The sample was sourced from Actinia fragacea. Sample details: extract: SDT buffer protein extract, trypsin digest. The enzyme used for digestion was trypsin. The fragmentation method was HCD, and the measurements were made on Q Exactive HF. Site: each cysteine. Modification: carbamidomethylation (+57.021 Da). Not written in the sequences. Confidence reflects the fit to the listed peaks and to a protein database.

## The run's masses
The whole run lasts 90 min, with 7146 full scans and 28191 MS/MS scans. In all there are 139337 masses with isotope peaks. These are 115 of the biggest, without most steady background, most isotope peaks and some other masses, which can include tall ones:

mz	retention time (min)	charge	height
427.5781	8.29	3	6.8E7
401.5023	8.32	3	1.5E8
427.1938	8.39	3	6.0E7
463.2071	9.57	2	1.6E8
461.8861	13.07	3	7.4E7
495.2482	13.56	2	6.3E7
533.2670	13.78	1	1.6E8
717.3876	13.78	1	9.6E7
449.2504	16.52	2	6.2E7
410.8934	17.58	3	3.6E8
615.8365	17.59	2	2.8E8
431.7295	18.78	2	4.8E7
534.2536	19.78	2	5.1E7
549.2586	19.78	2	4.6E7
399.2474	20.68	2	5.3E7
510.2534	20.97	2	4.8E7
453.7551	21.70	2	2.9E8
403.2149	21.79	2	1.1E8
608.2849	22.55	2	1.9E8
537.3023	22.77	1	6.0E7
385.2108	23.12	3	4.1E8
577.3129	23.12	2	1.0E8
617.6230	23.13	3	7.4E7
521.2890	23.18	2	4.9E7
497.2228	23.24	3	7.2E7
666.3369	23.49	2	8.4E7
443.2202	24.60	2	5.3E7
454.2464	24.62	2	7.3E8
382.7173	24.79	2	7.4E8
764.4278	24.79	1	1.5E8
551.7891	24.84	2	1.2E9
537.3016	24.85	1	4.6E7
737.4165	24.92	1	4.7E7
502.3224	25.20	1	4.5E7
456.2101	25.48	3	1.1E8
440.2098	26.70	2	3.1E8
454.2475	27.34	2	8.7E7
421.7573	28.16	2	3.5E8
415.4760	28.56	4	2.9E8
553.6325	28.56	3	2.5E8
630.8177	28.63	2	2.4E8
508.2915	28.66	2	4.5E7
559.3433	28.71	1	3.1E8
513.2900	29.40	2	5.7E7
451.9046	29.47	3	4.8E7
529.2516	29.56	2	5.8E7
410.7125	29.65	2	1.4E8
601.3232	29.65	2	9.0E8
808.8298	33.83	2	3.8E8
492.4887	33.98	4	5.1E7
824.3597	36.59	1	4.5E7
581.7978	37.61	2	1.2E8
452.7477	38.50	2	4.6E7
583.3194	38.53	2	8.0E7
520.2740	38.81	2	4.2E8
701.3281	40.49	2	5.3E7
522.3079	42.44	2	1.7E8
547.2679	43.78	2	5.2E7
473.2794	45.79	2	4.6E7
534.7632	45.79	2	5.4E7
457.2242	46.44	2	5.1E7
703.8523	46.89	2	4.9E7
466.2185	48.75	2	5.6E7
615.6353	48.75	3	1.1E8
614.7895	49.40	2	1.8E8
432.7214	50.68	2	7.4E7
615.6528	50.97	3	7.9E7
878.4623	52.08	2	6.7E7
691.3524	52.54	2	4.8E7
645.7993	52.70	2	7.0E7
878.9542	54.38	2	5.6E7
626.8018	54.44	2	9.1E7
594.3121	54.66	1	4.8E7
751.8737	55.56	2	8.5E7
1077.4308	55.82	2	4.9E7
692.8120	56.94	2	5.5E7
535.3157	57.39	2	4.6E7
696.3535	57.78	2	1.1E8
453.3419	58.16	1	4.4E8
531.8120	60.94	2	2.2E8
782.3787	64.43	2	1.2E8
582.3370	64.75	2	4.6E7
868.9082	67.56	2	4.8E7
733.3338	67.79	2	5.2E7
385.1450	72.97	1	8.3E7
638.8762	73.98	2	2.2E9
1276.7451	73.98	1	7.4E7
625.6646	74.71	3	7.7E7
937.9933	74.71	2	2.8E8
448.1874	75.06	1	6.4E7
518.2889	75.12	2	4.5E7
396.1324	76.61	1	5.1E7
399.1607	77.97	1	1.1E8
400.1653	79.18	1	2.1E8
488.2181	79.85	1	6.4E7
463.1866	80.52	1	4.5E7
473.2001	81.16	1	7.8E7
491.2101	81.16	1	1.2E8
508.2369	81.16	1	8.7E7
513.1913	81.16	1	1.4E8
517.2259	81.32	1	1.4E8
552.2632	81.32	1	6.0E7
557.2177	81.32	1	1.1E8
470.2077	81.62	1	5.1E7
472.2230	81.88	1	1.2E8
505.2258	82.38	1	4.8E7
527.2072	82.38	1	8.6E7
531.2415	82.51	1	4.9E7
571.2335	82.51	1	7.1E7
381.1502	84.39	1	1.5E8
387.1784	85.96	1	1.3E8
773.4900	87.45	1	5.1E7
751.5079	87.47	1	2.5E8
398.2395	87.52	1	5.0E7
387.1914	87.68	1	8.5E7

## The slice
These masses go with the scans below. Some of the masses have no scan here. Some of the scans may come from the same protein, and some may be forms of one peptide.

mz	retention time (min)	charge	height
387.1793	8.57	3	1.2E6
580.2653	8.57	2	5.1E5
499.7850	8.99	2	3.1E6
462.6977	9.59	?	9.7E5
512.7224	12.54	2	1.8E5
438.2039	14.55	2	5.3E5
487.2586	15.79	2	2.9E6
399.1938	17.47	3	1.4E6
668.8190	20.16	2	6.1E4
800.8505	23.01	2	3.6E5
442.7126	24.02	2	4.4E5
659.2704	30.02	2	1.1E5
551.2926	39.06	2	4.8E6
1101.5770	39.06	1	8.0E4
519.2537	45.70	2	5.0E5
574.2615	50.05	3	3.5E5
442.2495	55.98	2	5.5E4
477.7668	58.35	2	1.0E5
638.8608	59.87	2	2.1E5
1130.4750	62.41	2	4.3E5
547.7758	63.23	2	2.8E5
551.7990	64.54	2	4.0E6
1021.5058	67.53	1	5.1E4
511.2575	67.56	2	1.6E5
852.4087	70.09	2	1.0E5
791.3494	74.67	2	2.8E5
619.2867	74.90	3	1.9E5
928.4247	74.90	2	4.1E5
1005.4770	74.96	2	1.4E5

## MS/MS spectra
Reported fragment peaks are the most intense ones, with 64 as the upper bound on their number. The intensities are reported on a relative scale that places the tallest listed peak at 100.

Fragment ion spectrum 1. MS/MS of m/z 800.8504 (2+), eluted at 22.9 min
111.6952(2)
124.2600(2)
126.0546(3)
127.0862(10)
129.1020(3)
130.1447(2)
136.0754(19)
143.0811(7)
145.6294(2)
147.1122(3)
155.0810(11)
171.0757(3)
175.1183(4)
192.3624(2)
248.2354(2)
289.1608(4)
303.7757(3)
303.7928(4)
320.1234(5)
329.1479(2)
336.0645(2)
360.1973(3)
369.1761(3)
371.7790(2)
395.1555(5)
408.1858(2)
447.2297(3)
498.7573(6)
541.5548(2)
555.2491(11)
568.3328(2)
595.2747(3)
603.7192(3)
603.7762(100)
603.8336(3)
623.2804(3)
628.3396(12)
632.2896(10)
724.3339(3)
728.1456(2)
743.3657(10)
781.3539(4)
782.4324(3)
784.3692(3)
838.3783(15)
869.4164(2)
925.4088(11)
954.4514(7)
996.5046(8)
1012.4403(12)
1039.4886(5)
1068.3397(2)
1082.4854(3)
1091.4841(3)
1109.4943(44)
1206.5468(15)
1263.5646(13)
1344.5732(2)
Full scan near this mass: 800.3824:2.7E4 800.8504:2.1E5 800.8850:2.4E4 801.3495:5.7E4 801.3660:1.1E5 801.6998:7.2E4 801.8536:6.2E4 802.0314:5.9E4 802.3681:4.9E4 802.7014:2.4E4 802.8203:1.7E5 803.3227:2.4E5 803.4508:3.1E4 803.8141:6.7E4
Matches:
  SSYGPPSSGGGGYSAGGR: 99%
Assigned peaks: 127.0862: int. GP-CO, 136.0754: Y immonium, 155.0810: int. GP, 175.1183: y1, 289.1608: y3, 320.1234: b3-H2O, 360.1973: y4, 369.1761: int. PPSS, 395.1555: b4, 447.2297: y5, 555.2491: y13++, 603.7762: y14++, 623.2804: y15-H2O++, 632.2896: y15++, 724.3339: y8, 781.3539: y9, 838.3783: y10, 925.4088: y11, 1012.4403: y12, 1091.4841: y13-H2O, 1109.4943: y13, 1206.5468: y14, 1263.5646: y15

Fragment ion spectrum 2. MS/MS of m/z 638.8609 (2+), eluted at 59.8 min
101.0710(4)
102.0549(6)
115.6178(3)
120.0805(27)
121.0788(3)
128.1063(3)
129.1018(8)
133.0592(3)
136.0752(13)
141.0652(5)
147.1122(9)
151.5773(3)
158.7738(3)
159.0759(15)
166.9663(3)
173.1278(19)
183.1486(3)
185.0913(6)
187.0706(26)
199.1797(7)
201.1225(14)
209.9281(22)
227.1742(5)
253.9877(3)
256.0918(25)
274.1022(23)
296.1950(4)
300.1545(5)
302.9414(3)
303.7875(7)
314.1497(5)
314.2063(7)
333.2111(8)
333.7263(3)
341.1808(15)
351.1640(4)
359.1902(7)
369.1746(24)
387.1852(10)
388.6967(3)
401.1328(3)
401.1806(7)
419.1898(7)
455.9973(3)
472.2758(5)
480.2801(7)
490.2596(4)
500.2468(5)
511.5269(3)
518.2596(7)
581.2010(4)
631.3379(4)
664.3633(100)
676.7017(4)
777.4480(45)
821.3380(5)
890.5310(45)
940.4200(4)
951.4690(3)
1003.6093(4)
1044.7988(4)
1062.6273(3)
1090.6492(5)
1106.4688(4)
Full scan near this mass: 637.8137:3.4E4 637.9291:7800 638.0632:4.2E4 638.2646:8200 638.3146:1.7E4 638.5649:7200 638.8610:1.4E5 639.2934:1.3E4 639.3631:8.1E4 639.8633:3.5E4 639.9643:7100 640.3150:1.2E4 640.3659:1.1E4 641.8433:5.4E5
Matches: no reliable match

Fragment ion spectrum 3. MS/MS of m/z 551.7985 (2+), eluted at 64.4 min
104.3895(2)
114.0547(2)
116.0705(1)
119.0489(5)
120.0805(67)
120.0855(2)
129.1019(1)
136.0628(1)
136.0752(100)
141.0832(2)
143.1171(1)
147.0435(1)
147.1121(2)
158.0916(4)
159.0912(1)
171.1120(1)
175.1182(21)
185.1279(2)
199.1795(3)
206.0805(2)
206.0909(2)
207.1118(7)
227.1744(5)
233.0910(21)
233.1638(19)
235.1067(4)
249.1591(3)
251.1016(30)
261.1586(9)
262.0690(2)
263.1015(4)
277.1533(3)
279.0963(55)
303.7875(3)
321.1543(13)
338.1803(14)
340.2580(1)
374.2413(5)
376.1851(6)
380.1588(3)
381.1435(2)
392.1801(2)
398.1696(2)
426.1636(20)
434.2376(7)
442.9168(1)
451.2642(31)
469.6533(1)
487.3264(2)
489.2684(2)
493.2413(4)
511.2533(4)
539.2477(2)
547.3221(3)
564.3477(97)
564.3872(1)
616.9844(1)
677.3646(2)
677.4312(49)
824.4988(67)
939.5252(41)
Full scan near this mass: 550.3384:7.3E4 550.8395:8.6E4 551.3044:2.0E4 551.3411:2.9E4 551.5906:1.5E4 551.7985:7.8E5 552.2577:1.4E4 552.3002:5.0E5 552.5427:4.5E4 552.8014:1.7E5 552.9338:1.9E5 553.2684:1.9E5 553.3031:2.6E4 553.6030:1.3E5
Matches:
  YDFIILYR: 99%
Assigned peaks: 120.0805: F immonium, 136.0752: Y immonium, 158.0916: y1-NH3, 175.1182: y1, 199.1795: int. II-CO, 227.1744: int. II, 233.1638: int. FI-CO, 235.1067: int. DF-CO, 249.1591: int. LY-CO, 251.1016: a2, 261.1586: int. FI, 263.1015: int. DF, 277.1533: int. LY, 279.0963: b2, 321.1543: y2-NH3, 338.1803: y2, 340.2580: int. IIL, 374.2413: int. FII, 376.1851: int. DFI, 398.1696: a3, 426.1636: b3, 434.2376: y3-NH3, 451.2642: y3, 487.3264: int. FIIL, 489.2684: int. DFII, 511.2533: a4, 539.2477: b4, 547.3221: y4-NH3, 564.3477: y4, 677.4312: y5, 824.4988: y6, 939.5252: y7

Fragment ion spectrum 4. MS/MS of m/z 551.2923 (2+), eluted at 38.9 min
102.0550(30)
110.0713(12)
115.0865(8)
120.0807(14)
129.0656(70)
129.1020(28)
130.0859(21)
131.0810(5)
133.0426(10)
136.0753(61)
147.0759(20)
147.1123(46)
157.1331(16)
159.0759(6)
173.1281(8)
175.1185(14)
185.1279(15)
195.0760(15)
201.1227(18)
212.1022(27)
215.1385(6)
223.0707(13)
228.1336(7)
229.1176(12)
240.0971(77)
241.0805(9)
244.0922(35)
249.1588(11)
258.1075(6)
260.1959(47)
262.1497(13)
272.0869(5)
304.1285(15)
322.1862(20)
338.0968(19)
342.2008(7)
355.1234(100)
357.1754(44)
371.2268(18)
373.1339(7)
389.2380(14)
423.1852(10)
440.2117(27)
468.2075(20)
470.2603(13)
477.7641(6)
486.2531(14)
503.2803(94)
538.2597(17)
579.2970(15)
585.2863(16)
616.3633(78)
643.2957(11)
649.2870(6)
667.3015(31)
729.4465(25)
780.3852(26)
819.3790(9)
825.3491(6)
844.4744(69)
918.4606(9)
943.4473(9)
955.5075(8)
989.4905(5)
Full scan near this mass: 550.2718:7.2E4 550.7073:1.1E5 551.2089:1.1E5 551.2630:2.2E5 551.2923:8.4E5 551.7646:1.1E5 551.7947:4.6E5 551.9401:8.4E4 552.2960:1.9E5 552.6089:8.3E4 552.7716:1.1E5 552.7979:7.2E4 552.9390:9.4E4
Matches:
  EQDLINEIK: 99%
Assigned peaks: 102.0550: a1, 129.1020: y1-H2O, 130.0859: y1-NH3, 147.1123: y1, 201.1227: int. DL-CO, 228.1336: int. IN, 229.1176: int. DL, 240.0971: b2-H2O, 241.0805: b2-NH3, 244.0922: int. QD, 258.1075: b2, 260.1959: y2, 342.2008: int. DLI, 355.1234: b3-H2O, 357.1754: int. QDL, 371.2268: y3-H2O, 373.1339: b3, 389.2380: y3, 468.2075: b4-H2O, 470.2603: int. QDLI, 477.7641: y8-H2O++, 486.2531: y4-NH3, 503.2803: y4, 616.3633: y5, 729.4465: y6, 844.4744: y7, 955.5075: y8-NH3
Looks chimeric with: ASYLEFESR, 2+, precursor 551.26. Ions: 159.0759: b2, 175.1185: y1, 262.1497: y2, 538.2597: y4, 667.3015: y5, 780.3852: y6, 943.4473: y7

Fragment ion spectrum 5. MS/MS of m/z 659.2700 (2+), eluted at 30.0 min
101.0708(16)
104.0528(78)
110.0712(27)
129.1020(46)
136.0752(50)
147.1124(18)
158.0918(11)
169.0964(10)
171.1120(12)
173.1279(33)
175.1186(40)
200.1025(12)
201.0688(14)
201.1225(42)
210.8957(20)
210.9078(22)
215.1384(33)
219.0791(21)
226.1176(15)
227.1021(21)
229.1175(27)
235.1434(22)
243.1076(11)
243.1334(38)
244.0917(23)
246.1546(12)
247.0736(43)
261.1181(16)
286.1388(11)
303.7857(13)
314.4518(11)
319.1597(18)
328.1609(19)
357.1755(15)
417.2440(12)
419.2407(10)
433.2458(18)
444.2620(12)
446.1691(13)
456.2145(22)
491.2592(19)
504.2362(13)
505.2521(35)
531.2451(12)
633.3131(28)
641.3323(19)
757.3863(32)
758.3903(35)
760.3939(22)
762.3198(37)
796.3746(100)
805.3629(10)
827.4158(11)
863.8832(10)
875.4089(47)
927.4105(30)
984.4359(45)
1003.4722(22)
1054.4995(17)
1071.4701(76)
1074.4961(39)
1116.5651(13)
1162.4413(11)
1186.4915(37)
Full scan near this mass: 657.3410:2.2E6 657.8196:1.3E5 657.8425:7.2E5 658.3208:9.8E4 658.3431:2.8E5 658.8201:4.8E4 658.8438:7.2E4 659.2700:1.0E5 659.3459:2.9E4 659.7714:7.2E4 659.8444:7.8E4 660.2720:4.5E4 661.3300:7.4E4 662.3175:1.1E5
Matches:
  MDSGMYQCVAR: 99%
Assigned peaks: 101.0708: Q immonium, 104.0528: M immonium, 136.0752: Y immonium, 158.0918: y1-NH3, 175.1186: y1, 219.0791: a2, 246.1546: y2, 247.0736: b2, 505.2521: y4, 633.3131: y5, 796.3746: y6, 927.4105: y7, 984.4359: y8, 1071.4701: y9, 1186.4915: y10

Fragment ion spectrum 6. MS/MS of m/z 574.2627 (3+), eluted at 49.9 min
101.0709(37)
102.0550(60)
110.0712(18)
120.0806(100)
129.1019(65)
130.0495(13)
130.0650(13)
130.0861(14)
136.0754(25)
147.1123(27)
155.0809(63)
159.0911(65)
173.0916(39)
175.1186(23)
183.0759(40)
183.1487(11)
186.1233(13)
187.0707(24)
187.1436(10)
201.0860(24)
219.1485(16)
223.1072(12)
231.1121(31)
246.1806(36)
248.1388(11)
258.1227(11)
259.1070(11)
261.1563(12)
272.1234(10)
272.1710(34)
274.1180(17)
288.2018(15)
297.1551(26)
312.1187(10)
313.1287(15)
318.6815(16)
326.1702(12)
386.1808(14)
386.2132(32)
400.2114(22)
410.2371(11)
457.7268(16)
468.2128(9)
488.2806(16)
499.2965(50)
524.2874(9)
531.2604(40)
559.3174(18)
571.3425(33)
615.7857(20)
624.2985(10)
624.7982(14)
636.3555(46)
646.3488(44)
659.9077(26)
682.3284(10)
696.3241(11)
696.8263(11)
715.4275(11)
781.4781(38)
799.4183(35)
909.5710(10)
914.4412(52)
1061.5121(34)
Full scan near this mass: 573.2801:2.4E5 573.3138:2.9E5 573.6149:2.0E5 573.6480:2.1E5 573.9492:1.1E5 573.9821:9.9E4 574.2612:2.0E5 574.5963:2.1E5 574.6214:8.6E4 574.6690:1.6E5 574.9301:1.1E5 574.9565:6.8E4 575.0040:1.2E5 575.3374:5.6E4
Matches:
  EAEGSWFDYHLNPR: 99%
Assigned peaks: 102.0550: a1, 110.0712: H immonium, 120.0806: F immonium, 136.0754: Y immonium, 159.0911: W immonium, 173.0916: a2, 175.1186: y1, 183.0759: b2-H2O, 187.0707: int. EG, 201.0860: b2, 272.1710: y2, 274.1180: int. SW, 312.1187: b3-H2O, 318.6815: y5++, 386.2132: y3, 400.2114: y6++, 457.7268: y7++, 499.2965: y4, 531.2604: y8++, 615.7857: y9-NH3++, 624.2985: y9++, 624.7982: y9++ 13C, 636.3555: y5, 696.3241: y11++, 696.8263: y11++ 13C, 799.4183: y6, 914.4412: y7, 1061.5121: y8

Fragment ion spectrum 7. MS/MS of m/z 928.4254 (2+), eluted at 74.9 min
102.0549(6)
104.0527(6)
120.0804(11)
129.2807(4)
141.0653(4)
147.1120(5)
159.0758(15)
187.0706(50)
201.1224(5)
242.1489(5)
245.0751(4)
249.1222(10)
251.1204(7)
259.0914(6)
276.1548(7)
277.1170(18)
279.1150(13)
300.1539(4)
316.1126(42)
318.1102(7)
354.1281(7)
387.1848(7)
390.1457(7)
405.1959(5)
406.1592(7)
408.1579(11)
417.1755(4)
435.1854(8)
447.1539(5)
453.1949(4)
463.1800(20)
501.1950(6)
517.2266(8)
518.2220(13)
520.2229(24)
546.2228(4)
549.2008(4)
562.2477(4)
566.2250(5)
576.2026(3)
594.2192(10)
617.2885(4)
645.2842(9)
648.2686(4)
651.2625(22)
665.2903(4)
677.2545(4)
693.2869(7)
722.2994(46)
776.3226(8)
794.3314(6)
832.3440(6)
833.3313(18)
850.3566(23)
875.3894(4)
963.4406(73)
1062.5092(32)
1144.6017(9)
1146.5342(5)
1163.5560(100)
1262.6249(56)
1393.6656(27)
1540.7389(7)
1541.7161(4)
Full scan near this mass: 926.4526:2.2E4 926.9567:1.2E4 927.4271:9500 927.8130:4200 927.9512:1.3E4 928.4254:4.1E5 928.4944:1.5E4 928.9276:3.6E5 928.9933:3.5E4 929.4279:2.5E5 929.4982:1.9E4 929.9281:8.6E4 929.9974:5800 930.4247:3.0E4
Matches:
  GEEFMVTVLQAMDEEK: 99%
Assigned peaks: 102.0549: E immonium, 104.0527: M immonium, 120.0804: F immonium, 147.1120: y1, 159.0758: a2, 187.0706: b2, 201.1224: int. VT, 242.1489: int. LQ, 245.0751: int. DE, 249.1222: int. EF-CO, 251.1204: int. FM-CO, 259.0914: int. EE, 276.1548: y2, 277.1170: int. EF, 279.1150: int. FM, 316.1126: b3, 318.1102: int. AMD, 387.1848: y3-H2O, 390.1457: int. EFM-H2O, 405.1959: y3, 406.1592: int. EEF, 408.1579: int. EFM, 435.1854: a4, 447.1539: int. AMDE, 463.1800: b4, 520.2229: y4, 566.2250: a5, 594.2192: b5, 651.2625: y5, 665.2903: a6, 693.2869: b6, 722.2994: y6, 776.3226: b7-H2O, 794.3314: b7, 832.3440: y7-H2O, 833.3313: y7-NH3, 850.3566: y7, 875.3894: b8-H2O, 963.4406: y8, 1062.5092: y9, 1146.5342: y10-NH3, 1163.5560: y10, 1262.6249: y11, 1393.6656: y12, 1540.7389: y13

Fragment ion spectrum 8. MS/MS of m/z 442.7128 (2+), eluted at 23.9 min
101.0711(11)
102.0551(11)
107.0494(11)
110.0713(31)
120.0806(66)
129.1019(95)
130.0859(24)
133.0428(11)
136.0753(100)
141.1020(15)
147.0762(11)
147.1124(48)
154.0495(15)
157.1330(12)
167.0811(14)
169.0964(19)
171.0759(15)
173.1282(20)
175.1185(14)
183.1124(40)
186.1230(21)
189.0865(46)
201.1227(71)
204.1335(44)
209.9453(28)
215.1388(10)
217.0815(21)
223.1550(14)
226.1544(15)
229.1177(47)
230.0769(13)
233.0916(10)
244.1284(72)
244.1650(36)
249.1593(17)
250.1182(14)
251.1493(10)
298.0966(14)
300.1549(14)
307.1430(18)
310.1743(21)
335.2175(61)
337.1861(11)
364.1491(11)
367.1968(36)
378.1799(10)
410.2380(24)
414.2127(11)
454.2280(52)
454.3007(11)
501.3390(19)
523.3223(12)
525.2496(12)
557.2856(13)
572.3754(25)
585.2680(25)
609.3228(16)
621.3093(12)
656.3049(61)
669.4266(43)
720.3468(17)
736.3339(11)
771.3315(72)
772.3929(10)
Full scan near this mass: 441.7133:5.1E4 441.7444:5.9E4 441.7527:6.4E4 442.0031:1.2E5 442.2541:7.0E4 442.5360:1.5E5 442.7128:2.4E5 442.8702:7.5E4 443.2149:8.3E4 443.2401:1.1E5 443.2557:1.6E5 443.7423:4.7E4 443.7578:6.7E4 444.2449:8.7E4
Matches:
  LDAMSYGK: 99%
Assigned peaks: 129.1019: y1-H2O, 130.0859: y1-NH3, 136.0753: Y immonium, 147.1124: y1, 186.1230: y2-H2O, 201.1227: a2, 204.1335: y2, 229.1177: b2, 300.1549: b3, 367.1968: y3, 454.2280: y4, 585.2680: y5, 656.3049: y6, 771.3315: y7

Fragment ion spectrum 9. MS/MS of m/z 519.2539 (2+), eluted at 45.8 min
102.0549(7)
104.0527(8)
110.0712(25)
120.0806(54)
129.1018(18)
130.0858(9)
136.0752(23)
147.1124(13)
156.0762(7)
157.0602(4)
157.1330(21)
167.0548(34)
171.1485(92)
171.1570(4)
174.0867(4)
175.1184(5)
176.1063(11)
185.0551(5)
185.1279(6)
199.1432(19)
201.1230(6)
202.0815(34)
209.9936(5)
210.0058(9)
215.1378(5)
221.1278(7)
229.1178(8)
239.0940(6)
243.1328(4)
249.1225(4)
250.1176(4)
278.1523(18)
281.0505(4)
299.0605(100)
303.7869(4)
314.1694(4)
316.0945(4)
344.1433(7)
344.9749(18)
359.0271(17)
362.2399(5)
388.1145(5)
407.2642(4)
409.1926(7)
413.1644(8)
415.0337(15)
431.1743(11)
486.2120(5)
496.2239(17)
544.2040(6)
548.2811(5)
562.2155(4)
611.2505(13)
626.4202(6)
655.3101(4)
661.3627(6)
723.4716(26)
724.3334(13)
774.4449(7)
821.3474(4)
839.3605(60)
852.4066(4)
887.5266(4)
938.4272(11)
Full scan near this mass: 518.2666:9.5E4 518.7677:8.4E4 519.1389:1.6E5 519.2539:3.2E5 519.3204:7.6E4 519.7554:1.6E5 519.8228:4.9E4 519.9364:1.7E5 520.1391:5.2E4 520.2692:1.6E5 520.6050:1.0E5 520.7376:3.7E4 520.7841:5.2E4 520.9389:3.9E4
Matches:
  VVDLDSMMK: 99%
Assigned peaks: 104.0527: M immonium, 129.1018: y1-H2O, 130.0858: y1-NH3, 147.1124: y1, 171.1485: a2, 199.1432: b2, 278.1523: y2, 314.1694: b3, 344.1433: int. DLD, 409.1926: y3, 431.1743: int. DLDS, 496.2239: y4, 611.2505: y5, 724.3334: y6, 821.3474: y7-H2O, 839.3605: y7, 938.4272: y8

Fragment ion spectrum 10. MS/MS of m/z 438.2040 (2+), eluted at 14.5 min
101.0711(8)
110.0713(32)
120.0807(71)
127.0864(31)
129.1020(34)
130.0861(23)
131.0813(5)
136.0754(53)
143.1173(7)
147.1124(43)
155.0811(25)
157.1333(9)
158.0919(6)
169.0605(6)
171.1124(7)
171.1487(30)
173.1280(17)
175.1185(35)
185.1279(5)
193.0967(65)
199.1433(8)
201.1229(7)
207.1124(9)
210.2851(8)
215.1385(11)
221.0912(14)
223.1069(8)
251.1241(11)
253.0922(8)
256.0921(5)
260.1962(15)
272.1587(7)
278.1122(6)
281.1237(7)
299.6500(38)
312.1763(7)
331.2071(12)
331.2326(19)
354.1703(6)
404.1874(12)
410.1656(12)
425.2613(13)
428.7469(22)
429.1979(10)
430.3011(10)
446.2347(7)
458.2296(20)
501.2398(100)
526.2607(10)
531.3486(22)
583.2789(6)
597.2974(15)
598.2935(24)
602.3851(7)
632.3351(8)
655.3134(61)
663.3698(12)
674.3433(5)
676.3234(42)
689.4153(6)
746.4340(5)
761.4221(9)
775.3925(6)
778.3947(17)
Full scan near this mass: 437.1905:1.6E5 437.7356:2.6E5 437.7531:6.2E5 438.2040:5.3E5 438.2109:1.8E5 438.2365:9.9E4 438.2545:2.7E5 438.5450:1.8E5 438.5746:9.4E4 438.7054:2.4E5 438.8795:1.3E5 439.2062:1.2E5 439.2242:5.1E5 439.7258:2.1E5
Matches:
  GYGPPGGDR: 99%
Assigned peaks: 136.0754: Y immonium, 158.0919: y1-NH3, 175.1185: y1, 193.0967: a2, 221.0912: b2, 251.1241: y5++, 278.1122: b3, 299.6500: y6++, 404.1874: y4, 429.1979: parent-H2O++, 501.2398: y5, 598.2935: y6, 655.3134: y7

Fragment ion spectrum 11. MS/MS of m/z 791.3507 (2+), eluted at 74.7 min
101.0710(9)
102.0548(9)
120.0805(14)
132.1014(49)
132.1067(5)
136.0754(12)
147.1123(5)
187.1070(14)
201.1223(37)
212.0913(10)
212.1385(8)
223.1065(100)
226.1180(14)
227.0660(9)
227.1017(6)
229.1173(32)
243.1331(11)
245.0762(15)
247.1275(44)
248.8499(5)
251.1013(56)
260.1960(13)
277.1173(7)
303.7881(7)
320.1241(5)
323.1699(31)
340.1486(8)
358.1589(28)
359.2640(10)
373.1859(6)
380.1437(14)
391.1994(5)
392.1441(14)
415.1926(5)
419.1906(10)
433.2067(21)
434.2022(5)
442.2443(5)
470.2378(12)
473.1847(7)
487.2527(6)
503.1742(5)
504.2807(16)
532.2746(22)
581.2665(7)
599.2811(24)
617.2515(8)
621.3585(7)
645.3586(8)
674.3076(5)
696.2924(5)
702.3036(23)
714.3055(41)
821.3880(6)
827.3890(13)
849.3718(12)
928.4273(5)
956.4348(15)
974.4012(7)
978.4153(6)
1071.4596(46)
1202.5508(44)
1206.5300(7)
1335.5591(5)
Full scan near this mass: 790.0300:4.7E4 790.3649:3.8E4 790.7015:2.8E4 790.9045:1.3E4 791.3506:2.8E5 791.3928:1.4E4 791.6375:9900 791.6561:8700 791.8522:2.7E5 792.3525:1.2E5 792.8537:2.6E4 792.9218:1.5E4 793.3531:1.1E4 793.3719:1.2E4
Matches:
  SYEPPQFEDLEDL: 99%
Assigned peaks: 101.0710: Q immonium, 102.0548: E immonium, 120.0805: F immonium, 132.1014: y1, 136.0754: Y immonium, 223.1065: a2, 226.1180: int. PQ, 227.0660: int. ED-H2O, 227.1017: int. EP, 229.1173: y2-H2O, 243.1331: int. LE, 245.0762: int. ED, 247.1275: y2, 251.1013: b2, 277.1173: int. FE, 323.1699: int. PPQ, 358.1589: y3-H2O, 373.1859: int. PQF, 380.1437: b3, 392.1441: int. FED, 470.2378: int. PPQF, 473.1847: int. DLED, 599.2811: int. PPQFE, 617.2515: int. PQFED, 674.3076: a6, 702.3036: b6, 714.3055: int. PPQFED, 849.3718: b7, 978.4153: b8, 1202.5508: y10, 1206.5300: b10, 1335.5591: b11

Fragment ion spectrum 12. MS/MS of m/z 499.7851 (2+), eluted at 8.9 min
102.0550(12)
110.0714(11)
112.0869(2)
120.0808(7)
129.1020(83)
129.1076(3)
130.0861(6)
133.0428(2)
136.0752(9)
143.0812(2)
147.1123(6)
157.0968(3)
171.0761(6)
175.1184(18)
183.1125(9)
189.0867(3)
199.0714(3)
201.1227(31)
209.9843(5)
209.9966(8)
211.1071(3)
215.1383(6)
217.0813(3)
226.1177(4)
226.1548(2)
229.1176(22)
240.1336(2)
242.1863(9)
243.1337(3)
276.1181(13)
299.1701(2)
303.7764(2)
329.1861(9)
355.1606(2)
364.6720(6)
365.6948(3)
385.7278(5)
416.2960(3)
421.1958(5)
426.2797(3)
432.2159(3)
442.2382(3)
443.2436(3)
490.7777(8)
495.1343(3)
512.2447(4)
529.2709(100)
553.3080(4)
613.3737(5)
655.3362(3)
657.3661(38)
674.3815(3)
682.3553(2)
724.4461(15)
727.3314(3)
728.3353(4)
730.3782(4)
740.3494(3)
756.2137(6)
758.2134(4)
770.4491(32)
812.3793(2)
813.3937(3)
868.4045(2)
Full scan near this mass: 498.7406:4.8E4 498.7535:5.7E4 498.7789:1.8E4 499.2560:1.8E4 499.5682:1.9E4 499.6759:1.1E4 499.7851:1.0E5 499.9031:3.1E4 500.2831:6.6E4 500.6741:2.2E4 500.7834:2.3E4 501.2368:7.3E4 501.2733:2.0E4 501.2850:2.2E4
Matches:
  EVIKPQER: 95%
Assigned peaks: 102.0550: a1, 112.0869: R-NH3 immonium, 175.1184: y1, 201.1227: a2, 211.1071: b2-H2O, 226.1177: int. PQ, 226.1548: int. KP, 229.1176: b2, 242.1863: int. IK, 329.1861: y5++, 355.1606: int. PQE, 385.7278: y6++, 432.2159: y3, 490.7777: parent-H2O++, 512.2447: y4-NH3, 529.2709: y4, 657.3661: y5, 770.4491: y6

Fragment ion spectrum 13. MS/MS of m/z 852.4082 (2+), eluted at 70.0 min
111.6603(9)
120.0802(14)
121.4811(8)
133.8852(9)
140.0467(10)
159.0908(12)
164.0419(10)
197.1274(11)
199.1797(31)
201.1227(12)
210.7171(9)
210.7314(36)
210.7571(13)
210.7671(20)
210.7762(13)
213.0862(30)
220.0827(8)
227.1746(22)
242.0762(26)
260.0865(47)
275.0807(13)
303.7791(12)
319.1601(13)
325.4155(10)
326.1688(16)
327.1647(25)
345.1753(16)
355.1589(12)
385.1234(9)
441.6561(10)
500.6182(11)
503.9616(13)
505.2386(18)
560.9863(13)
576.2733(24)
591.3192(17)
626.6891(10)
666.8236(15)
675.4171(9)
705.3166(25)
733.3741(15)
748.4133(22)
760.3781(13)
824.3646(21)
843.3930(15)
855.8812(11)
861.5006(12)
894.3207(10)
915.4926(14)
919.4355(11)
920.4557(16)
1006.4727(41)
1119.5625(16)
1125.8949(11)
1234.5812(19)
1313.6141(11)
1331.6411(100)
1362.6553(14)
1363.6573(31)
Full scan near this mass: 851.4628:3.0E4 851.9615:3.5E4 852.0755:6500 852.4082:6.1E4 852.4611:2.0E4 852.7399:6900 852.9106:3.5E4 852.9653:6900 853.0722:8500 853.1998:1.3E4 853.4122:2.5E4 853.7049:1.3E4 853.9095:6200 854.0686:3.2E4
Matches:
  GDSLPDLSTIEAWDGK: 99%
Assigned peaks: 159.0908: W immonium, 242.0762: b3-H2O, 260.0865: b3, 319.1601: y3, 326.1688: int. LPD, 355.1589: b4-H2O, 505.2386: y4, 576.2733: y5, 705.3166: y6, 843.3930: parent-H2O++, 1006.4727: y9, 1119.5625: y10, 1234.5812: y11, 1331.6411: y12

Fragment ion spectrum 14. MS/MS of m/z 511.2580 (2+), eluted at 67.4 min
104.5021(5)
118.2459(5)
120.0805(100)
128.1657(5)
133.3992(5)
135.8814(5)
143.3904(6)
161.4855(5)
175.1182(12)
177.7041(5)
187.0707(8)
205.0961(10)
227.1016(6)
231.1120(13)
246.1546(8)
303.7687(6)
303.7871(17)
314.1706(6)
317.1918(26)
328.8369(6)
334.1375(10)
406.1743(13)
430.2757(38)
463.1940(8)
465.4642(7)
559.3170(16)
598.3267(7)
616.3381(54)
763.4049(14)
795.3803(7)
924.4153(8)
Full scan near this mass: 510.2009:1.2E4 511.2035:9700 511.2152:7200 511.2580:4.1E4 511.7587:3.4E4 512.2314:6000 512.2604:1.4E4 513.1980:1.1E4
Matches:
  [Gln->pyro-Glu]-QFFGEIAAR: 99%
Assigned peaks: 120.0805: F immonium, 175.1182: y1, 187.0707: int. GE, 205.0961: int. FG, 231.1120: a2, 246.1546: y2, 314.1706: int. EIA, 317.1918: y3, 334.1375: int. FGE, 406.1743: b3, 430.2757: y4, 463.1940: b4, 559.3170: y5, 598.3267: y6-H2O, 616.3381: y6, 763.4049: y7

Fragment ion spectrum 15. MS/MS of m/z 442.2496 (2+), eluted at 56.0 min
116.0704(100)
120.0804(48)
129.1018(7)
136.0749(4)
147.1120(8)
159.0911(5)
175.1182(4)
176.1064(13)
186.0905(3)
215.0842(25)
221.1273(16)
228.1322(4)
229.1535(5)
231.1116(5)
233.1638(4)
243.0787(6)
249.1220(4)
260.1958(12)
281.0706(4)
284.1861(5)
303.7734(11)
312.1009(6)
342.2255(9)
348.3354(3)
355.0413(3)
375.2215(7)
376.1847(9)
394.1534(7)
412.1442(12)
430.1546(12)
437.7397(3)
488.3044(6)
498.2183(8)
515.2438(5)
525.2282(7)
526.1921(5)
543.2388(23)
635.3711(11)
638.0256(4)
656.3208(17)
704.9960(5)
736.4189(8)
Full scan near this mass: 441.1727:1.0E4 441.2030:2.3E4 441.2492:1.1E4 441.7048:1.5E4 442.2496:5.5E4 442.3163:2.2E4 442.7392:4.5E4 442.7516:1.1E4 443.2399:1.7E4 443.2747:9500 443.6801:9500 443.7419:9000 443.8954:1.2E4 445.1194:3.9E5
Matches:
  FTFIDLK: 99%
Assigned peaks: 120.0804: F immonium, 129.1018: y1-H2O, 147.1120: y1, 221.1273: a2, 231.1116: b2-H2O, 249.1220: b2, 260.1958: y2, 375.2215: y3, 376.1847: int. FID, 488.3044: y4, 635.3711: y5, 736.4189: y6

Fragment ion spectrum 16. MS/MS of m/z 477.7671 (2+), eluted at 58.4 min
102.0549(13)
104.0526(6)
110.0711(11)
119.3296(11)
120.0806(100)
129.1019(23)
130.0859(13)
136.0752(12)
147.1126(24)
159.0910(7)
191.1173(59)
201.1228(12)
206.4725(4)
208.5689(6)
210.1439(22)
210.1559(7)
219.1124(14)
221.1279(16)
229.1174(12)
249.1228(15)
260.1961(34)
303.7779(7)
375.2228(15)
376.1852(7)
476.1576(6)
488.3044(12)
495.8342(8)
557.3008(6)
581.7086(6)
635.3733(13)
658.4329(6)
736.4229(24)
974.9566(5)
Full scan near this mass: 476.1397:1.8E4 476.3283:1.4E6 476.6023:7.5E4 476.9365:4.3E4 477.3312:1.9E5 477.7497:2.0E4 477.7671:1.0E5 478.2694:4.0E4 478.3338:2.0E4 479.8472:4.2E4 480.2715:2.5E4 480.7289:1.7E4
Compared with scan 15, this peptide measures about 71.04 Da heavier. Shared peaks include that scan's y1, y2, y3, y4, y5 and y6.
Matches:
  AFTFIDLK: 99%
Assigned peaks: 120.0806: F immonium, 129.1019: y1-H2O, 130.0859: y1-NH3, 147.1126: y1, 191.1173: a2, 201.1228: int. ID-CO, 219.1124: b2, 221.1279: int. FT-CO, 229.1174: int. ID, 249.1228: int. FT, 260.1961: y2, 375.2228: y3, 376.1852: int. FID, 488.3044: y4, 635.3733: y5, 736.4229: y6

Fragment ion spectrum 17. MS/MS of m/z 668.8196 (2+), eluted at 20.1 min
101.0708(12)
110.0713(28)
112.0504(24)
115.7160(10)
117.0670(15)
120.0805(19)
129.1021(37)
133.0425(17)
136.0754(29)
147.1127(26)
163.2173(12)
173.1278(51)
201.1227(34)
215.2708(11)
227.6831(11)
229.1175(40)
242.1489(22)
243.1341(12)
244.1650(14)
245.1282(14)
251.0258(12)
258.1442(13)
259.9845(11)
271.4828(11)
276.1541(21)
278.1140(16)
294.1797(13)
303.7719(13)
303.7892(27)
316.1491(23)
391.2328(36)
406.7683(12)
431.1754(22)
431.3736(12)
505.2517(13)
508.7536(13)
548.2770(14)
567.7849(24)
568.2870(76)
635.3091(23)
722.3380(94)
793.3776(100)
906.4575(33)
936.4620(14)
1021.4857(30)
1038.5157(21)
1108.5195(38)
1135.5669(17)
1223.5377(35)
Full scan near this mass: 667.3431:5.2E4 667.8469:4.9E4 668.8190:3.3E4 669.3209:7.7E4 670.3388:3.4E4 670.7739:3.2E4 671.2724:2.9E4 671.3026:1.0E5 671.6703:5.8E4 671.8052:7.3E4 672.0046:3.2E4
Matches:
  IDSDLASSQASSR: 99%
Assigned peaks: 101.0708: Q immonium, 201.1227: a2, 229.1175: b2, 316.1491: b3, 431.1754: b4, 548.2770: y5, 635.3091: y6, 722.3380: y7, 793.3776: y8, 906.4575: y9, 1021.4857: y10, 1108.5195: y11, 1223.5377: y12

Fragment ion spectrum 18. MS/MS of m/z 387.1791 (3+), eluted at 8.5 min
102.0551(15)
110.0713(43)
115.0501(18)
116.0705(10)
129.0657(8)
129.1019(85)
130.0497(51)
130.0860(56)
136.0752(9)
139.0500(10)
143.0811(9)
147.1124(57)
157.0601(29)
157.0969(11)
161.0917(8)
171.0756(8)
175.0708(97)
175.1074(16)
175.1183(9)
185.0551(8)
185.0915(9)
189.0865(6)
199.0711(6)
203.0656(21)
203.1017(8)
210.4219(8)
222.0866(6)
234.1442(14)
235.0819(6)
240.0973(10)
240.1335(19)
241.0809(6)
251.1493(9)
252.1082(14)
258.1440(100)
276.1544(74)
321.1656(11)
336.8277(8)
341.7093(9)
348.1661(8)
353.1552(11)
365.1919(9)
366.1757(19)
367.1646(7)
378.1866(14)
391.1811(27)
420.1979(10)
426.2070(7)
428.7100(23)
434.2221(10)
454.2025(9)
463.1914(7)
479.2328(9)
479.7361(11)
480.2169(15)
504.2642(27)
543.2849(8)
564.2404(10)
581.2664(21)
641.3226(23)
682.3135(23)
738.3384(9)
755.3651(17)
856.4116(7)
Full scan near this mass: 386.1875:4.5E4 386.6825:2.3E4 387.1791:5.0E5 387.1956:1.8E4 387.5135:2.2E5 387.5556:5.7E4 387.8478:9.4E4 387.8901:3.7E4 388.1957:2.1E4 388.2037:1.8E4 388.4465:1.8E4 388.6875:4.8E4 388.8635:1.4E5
Matches:
  DSTTNHLDEK: 99%
Assigned peaks: 102.0551: E immonium, 110.0713: H immonium, 129.1019: y1-H2O, 130.0860: y1-NH3, 147.1124: y1, 161.0917: int. ST-CO, 171.0756: int. ST-H2O, 175.0708: a2, 175.1074: int. TT-CO, 185.0551: b2-H2O, 185.0915: int. TT-H2O, 189.0865: int. ST, 203.0656: b2, 203.1017: int. TT, 251.1493: int. HL, 252.1082: int. NH, 258.1440: y2-H2O, 276.1544: y2, 321.1656: y5++, 353.1552: int. TNH, 365.1919: int. NHL, 366.1757: int. HLD, 378.1866: y6++, 391.1811: y3, 420.1979: y7-NH3++, 428.7100: y7++, 454.2025: int. TTNH, 479.2328: y8++, 479.7361: y8++ 13C, 480.2169: int. NHLD, 504.2642: y4, 641.3226: y5, 738.3384: y6-NH3, 755.3651: y6, 856.4116: y7

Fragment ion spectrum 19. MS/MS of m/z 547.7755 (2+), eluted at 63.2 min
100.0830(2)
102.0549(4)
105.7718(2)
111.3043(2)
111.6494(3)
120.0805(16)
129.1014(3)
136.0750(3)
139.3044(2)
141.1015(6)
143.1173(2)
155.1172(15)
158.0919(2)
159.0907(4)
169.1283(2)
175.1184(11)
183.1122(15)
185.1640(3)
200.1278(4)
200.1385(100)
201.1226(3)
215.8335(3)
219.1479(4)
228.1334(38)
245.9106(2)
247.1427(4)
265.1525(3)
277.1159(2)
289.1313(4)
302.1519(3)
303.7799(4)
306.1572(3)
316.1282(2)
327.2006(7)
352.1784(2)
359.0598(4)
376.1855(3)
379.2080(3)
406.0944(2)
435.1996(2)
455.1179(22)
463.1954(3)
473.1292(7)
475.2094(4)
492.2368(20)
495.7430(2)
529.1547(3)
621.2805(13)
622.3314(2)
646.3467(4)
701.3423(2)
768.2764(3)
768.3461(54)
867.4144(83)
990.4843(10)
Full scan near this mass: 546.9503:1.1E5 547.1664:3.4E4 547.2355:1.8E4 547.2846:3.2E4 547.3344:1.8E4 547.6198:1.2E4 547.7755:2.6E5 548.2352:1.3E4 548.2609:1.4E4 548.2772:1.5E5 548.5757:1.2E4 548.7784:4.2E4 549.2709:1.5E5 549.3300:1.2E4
Matches:
  NIVFEWMR: 99%
Assigned peaks: 102.0549: E immonium, 120.0805: F immonium, 158.0919: y1-NH3, 159.0907: W immonium, 175.1184: y1, 200.1385: a2, 219.1479: int. VF-CO, 228.1334: b2, 247.1427: int. VF, 277.1159: int. FE, 289.1313: y2-NH3, 306.1572: y2, 316.1282: int. EW, 327.2006: b3, 376.1855: int. VFE, 463.1954: int. FEW, 475.2094: y3-NH3, 492.2368: y3, 621.2805: y4, 768.3461: y5, 867.4144: y6

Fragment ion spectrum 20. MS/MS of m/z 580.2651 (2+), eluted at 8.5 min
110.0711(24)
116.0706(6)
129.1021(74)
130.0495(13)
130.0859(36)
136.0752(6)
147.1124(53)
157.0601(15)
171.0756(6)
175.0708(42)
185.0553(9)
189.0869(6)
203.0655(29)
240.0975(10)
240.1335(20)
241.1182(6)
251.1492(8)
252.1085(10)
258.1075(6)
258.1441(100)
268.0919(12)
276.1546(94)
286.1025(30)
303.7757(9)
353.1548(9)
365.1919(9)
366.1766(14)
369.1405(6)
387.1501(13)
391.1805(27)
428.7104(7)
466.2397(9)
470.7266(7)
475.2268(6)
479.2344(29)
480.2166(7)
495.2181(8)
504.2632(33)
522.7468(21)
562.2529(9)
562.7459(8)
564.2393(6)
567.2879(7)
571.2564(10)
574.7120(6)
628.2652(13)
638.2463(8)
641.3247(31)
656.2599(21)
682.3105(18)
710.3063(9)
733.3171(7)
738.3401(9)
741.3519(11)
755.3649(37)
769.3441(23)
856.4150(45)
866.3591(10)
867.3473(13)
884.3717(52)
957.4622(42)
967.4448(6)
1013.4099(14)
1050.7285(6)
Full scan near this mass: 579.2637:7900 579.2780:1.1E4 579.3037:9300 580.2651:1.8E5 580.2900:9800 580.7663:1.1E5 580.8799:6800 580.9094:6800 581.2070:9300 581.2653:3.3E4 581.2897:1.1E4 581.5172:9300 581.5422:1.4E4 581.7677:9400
Same neutral mass as scan 18, in a different charge state and at about the same time. Recurring here: scan 18's y2, y3, y4, y5, y6, y7, y7++ and y8++.
Matches:
  DSTTNHLDEK: 99%
Assigned peaks: 110.0711: H immonium, 129.1021: y1-H2O, 130.0859: y1-NH3, 147.1124: y1, 171.0756: int. ST-H2O, 175.0708: a2, 185.0553: b2-H2O, 189.0869: int. ST, 203.0655: b2, 251.1492: int. HL, 252.1085: int. NH, 258.1441: y2-H2O, 276.1546: y2, 286.1025: b3-H2O, 353.1548: int. TNH, 365.1919: int. NHL, 366.1766: int. HLD, 387.1501: b4-H2O, 391.1805: y3, 428.7104: y7++, 466.2397: int. TNHL, 479.2344: y8++, 480.2166: int. NHLD, 495.2181: int. HLDE, 504.2632: y4, 522.7468: y9++, 571.2564: parent-H2O++, 628.2652: a6, 638.2463: b6-H2O, 641.3247: y5, 656.2599: b6, 738.3401: y6-NH3, 741.3519: a7, 755.3649: y6, 769.3441: b7, 856.4150: y7, 866.3591: b8-H2O, 867.3473: b8-NH3, 884.3717: b8, 957.4622: y8, 1013.4099: b9

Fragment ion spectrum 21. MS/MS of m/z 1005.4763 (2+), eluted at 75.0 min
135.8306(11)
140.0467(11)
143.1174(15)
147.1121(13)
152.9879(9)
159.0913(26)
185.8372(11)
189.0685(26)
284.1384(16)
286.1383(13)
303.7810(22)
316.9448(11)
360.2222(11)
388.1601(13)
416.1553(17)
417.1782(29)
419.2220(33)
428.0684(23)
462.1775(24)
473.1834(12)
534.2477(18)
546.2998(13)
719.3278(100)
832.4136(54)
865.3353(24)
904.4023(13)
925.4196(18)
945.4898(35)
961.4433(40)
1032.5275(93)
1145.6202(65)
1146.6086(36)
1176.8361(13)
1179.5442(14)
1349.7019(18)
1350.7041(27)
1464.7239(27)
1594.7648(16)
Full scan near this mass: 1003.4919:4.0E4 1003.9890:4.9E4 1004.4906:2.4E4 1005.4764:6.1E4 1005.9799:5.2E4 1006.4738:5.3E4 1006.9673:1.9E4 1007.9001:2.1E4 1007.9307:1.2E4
Matches:
  MGIDEDGFLSLLGQDGSQK: 99%
Assigned peaks: 147.1121: y1, 189.0685: b2, 284.1384: b3-H2O, 286.1383: int. GID, 417.1782: b4, 419.2220: y4, 473.1834: int. IDED, 534.2477: y5, 719.3278: y7, 832.4136: y8, 865.3353: b8, 945.4898: y9, 1032.5275: y10, 1145.6202: y11, 1349.7019: y13, 1350.7041: y13 13C, 1464.7239: y14

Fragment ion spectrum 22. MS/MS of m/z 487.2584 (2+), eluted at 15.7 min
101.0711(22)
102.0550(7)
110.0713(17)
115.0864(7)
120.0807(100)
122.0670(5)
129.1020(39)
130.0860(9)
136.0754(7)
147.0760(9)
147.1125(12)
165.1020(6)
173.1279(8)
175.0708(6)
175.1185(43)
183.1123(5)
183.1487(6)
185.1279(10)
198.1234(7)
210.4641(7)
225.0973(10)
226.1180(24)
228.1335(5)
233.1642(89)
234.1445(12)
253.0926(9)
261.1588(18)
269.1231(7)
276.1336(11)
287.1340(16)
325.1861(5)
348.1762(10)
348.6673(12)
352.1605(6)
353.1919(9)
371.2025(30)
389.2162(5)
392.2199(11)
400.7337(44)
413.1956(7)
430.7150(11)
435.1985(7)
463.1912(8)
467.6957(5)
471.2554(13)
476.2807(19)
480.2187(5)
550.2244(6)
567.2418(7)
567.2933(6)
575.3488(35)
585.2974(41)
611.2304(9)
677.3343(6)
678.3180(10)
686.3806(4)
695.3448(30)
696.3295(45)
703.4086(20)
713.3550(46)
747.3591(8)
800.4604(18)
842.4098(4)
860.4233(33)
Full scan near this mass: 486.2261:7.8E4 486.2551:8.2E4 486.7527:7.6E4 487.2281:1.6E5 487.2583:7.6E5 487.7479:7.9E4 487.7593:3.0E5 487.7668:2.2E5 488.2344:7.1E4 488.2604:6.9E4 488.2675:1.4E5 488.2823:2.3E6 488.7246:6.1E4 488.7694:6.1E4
Matches:
  LFQVDHSK: 90%
Assigned peaks: 101.0711: Q immonium, 110.0713: H immonium, 120.0807: F immonium, 129.1020: y1-H2O, 130.0860: y1-NH3, 147.1125: y1, 225.0973: int. HS, 228.1335: int. QV, 233.1642: a2, 234.1445: y2, 253.0926: int. DH, 261.1588: b2, 276.1336: int. FQ, 348.1762: y6-H2O++, 348.6673: y6-NH3++, 352.1605: int. VDH, 353.1919: y3-H2O, 371.2025: y3, 389.2162: b3, 430.7150: y7++, 471.2554: b4-NH3, 480.2187: int. QVDH, 585.2974: y5, 695.3448: y6-H2O, 696.3295: y6-NH3, 713.3550: y6, 842.4098: y7-H2O, 860.4233: y7

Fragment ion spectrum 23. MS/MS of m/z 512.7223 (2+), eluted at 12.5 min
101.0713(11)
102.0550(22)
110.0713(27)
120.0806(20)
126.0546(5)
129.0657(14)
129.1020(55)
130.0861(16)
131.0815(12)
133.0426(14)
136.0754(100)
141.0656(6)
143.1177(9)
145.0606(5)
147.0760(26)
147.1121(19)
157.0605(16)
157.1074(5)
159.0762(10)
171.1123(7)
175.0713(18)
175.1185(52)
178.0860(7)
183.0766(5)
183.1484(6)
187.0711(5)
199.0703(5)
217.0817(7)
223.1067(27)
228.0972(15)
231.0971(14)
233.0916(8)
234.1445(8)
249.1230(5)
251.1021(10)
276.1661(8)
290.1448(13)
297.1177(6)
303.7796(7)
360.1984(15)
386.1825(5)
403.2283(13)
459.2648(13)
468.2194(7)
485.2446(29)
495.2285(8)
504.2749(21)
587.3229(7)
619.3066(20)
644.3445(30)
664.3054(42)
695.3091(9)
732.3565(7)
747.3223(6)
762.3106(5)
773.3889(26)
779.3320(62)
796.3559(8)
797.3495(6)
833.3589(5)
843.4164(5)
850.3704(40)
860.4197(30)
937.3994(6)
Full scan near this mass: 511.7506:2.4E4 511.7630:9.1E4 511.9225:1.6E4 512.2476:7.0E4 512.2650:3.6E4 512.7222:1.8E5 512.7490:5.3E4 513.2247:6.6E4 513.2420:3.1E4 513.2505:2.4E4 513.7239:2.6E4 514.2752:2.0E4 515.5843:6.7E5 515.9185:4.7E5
Matches:
  SSADCTLDR: 99%
Assigned peaks: 133.0426: C(cam) immonium, 147.0760: a2, 157.0605: b2-H2O, 157.1074: y1-H2O, 175.0713: b2, 175.1185: y1, 228.0972: b3-H2O, 290.1448: y2, 403.2283: y3, 504.2749: y4, 664.3054: y5, 762.3106: y6-NH3, 779.3320: y6, 850.3704: y7, 937.3994: y8

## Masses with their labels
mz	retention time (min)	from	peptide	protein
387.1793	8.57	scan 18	DSTTNHLDEK	LWamide neuropeptides isoform X1 (A0A6P8I7G4)
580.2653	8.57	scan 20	DSTTNHLDEK	LWamide neuropeptides isoform X1 (A0A6P8I7G4)
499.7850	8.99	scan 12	EVIKPQER	Integumentary mucin C.1-like (A0A6P8IC48)
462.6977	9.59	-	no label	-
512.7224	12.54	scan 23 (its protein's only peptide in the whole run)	SSADCTLDR	Receptor-type tyrosine-protein phosphatase N2-like isoform X1 (A0A6P8H6X1) (rests on one peptide)
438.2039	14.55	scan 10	GYGPPGGDR	RNA-binding motif protein, X chromosome-like (A0A6P8I4P2)
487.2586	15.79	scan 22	LFQVDHSK	Mammalian ependymin-related protein 1-like (A0A6P8I695)
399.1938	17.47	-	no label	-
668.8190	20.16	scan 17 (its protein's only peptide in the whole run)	IDSDLASSQASSR	Neurabin-1 (A0A6P8H5B3) (rests on one peptide)
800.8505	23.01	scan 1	SSYGPPSSGGGGYSAGGR	RNA-binding motif protein, X chromosome-like (A0A6P8I4P2)
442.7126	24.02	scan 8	LDAMSYGK	Beta-hexosaminidase (A0A6P8HD84)
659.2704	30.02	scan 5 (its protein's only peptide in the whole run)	MDSGMYQCVAR	Tyrosine-protein kinase receptor (A0A6P8HTK6) (rests on one peptide)
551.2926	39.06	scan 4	EQDLINEIK	Eukaryotic translation initiation factor 5A (A0A6P8HHL6)
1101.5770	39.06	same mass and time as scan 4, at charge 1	EQDLINEIK	Eukaryotic translation initiation factor 5A (A0A6P8HHL6)
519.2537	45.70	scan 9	VVDLDSMMK	Nck-associated protein 1 homolog isoform X2 (A0A6P8I037)
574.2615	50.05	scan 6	EAEGSWFDYHLNPR	Nck-associated protein 1 homolog isoform X2 (A0A6P8I037)
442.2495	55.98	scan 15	FTFIDLK	receptor protein-tyrosine kinase (A0A6P8IS75)
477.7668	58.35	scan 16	AFTFIDLK	receptor protein-tyrosine kinase (A0A6P8IS75)
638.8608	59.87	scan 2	no label	-
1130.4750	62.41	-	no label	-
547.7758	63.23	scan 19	NIVFEWMR	Nck-associated protein 1 homolog isoform X2 (A0A6P8I037)
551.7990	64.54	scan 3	YDFIILYR	Mammalian ependymin-related protein 1-like (A0A6P8I695)
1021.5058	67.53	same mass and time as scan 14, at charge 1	[Gln->pyro-Glu]-QFFGEIAAR	Beta-hexosaminidase (A0A6P8HD84)
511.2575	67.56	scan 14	[Gln->pyro-Glu]-QFFGEIAAR	Beta-hexosaminidase (A0A6P8HD84)
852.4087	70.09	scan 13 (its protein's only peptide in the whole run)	GDSLPDLSTIEAWDGK	protein disulfide-isomerase (A0A6P8I3T1) (rests on one peptide)
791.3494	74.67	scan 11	SYEPPQFEDLEDL	LWamide neuropeptides isoform X1 (A0A6P8I7G4)
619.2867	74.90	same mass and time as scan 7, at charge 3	GEEFMVTVLQAMDEEK	Eukaryotic translation initiation factor 5A (A0A6P8HHL6)
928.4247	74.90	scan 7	GEEFMVTVLQAMDEEK	Eukaryotic translation initiation factor 5A (A0A6P8HHL6)
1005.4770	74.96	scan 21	MGIDEDGFLSLLGQDGSQK	Eukaryotic translation initiation factor 5A (A0A6P8HHL6)

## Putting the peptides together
- Scans 1 and 10: 2 peptides of RNA-binding motif protein, X chromosome-like (LOC116299044, A0A6P8I4P2, Actinia tenebrosa). These scans cover residues 218-226 and 285-302 of its 304 residues.
- Scans 3 and 22: 2 peptides of Mammalian ependymin-related protein 1-like (LOC116299581, A0A6P8I695, Actinia tenebrosa). These scans cover residues 32-39 and 72-79 of its 209 residues.
- Scans 4, 7 and 21: 3 peptides of Eukaryotic translation initiation factor 5A (LOC116291404, A0A6P8HHL6, Actinia tenebrosa). These scans cover residues 90-108, 115-123 and 129-144 of its 154 residues.
- Scans 6, 9 and 19: 3 peptides of Nck-associated protein 1 homolog isoform X2 (LOC116294716, A0A6P8I037, Actinia tenebrosa). These scans cover residues 1190-1197, 1293-1306 and 1317-1325 of its 1436 residues.
- Scans 8 and 14: 2 peptides of Beta-hexosaminidase (LOC116287940, A0A6P8HD84, Actinia tenebrosa). These scans cover residues 209-216 and 322-330 of its 547 residues.
- Scans 11, 18 and 20: 2 peptides of LWamide neuropeptides isoform X1 (LOC116296704, A0A6P8I7G4, Actinia tenebrosa). These scans cover residues 27-36 and 263-275 of its 287 residues.
- Scans 15 and 16: 2 peptides of receptor protein-tyrosine kinase (LOC116304425, A0A6P8IS75, Actinia tenebrosa). These scans cover residues 144-151 of its 239 residues.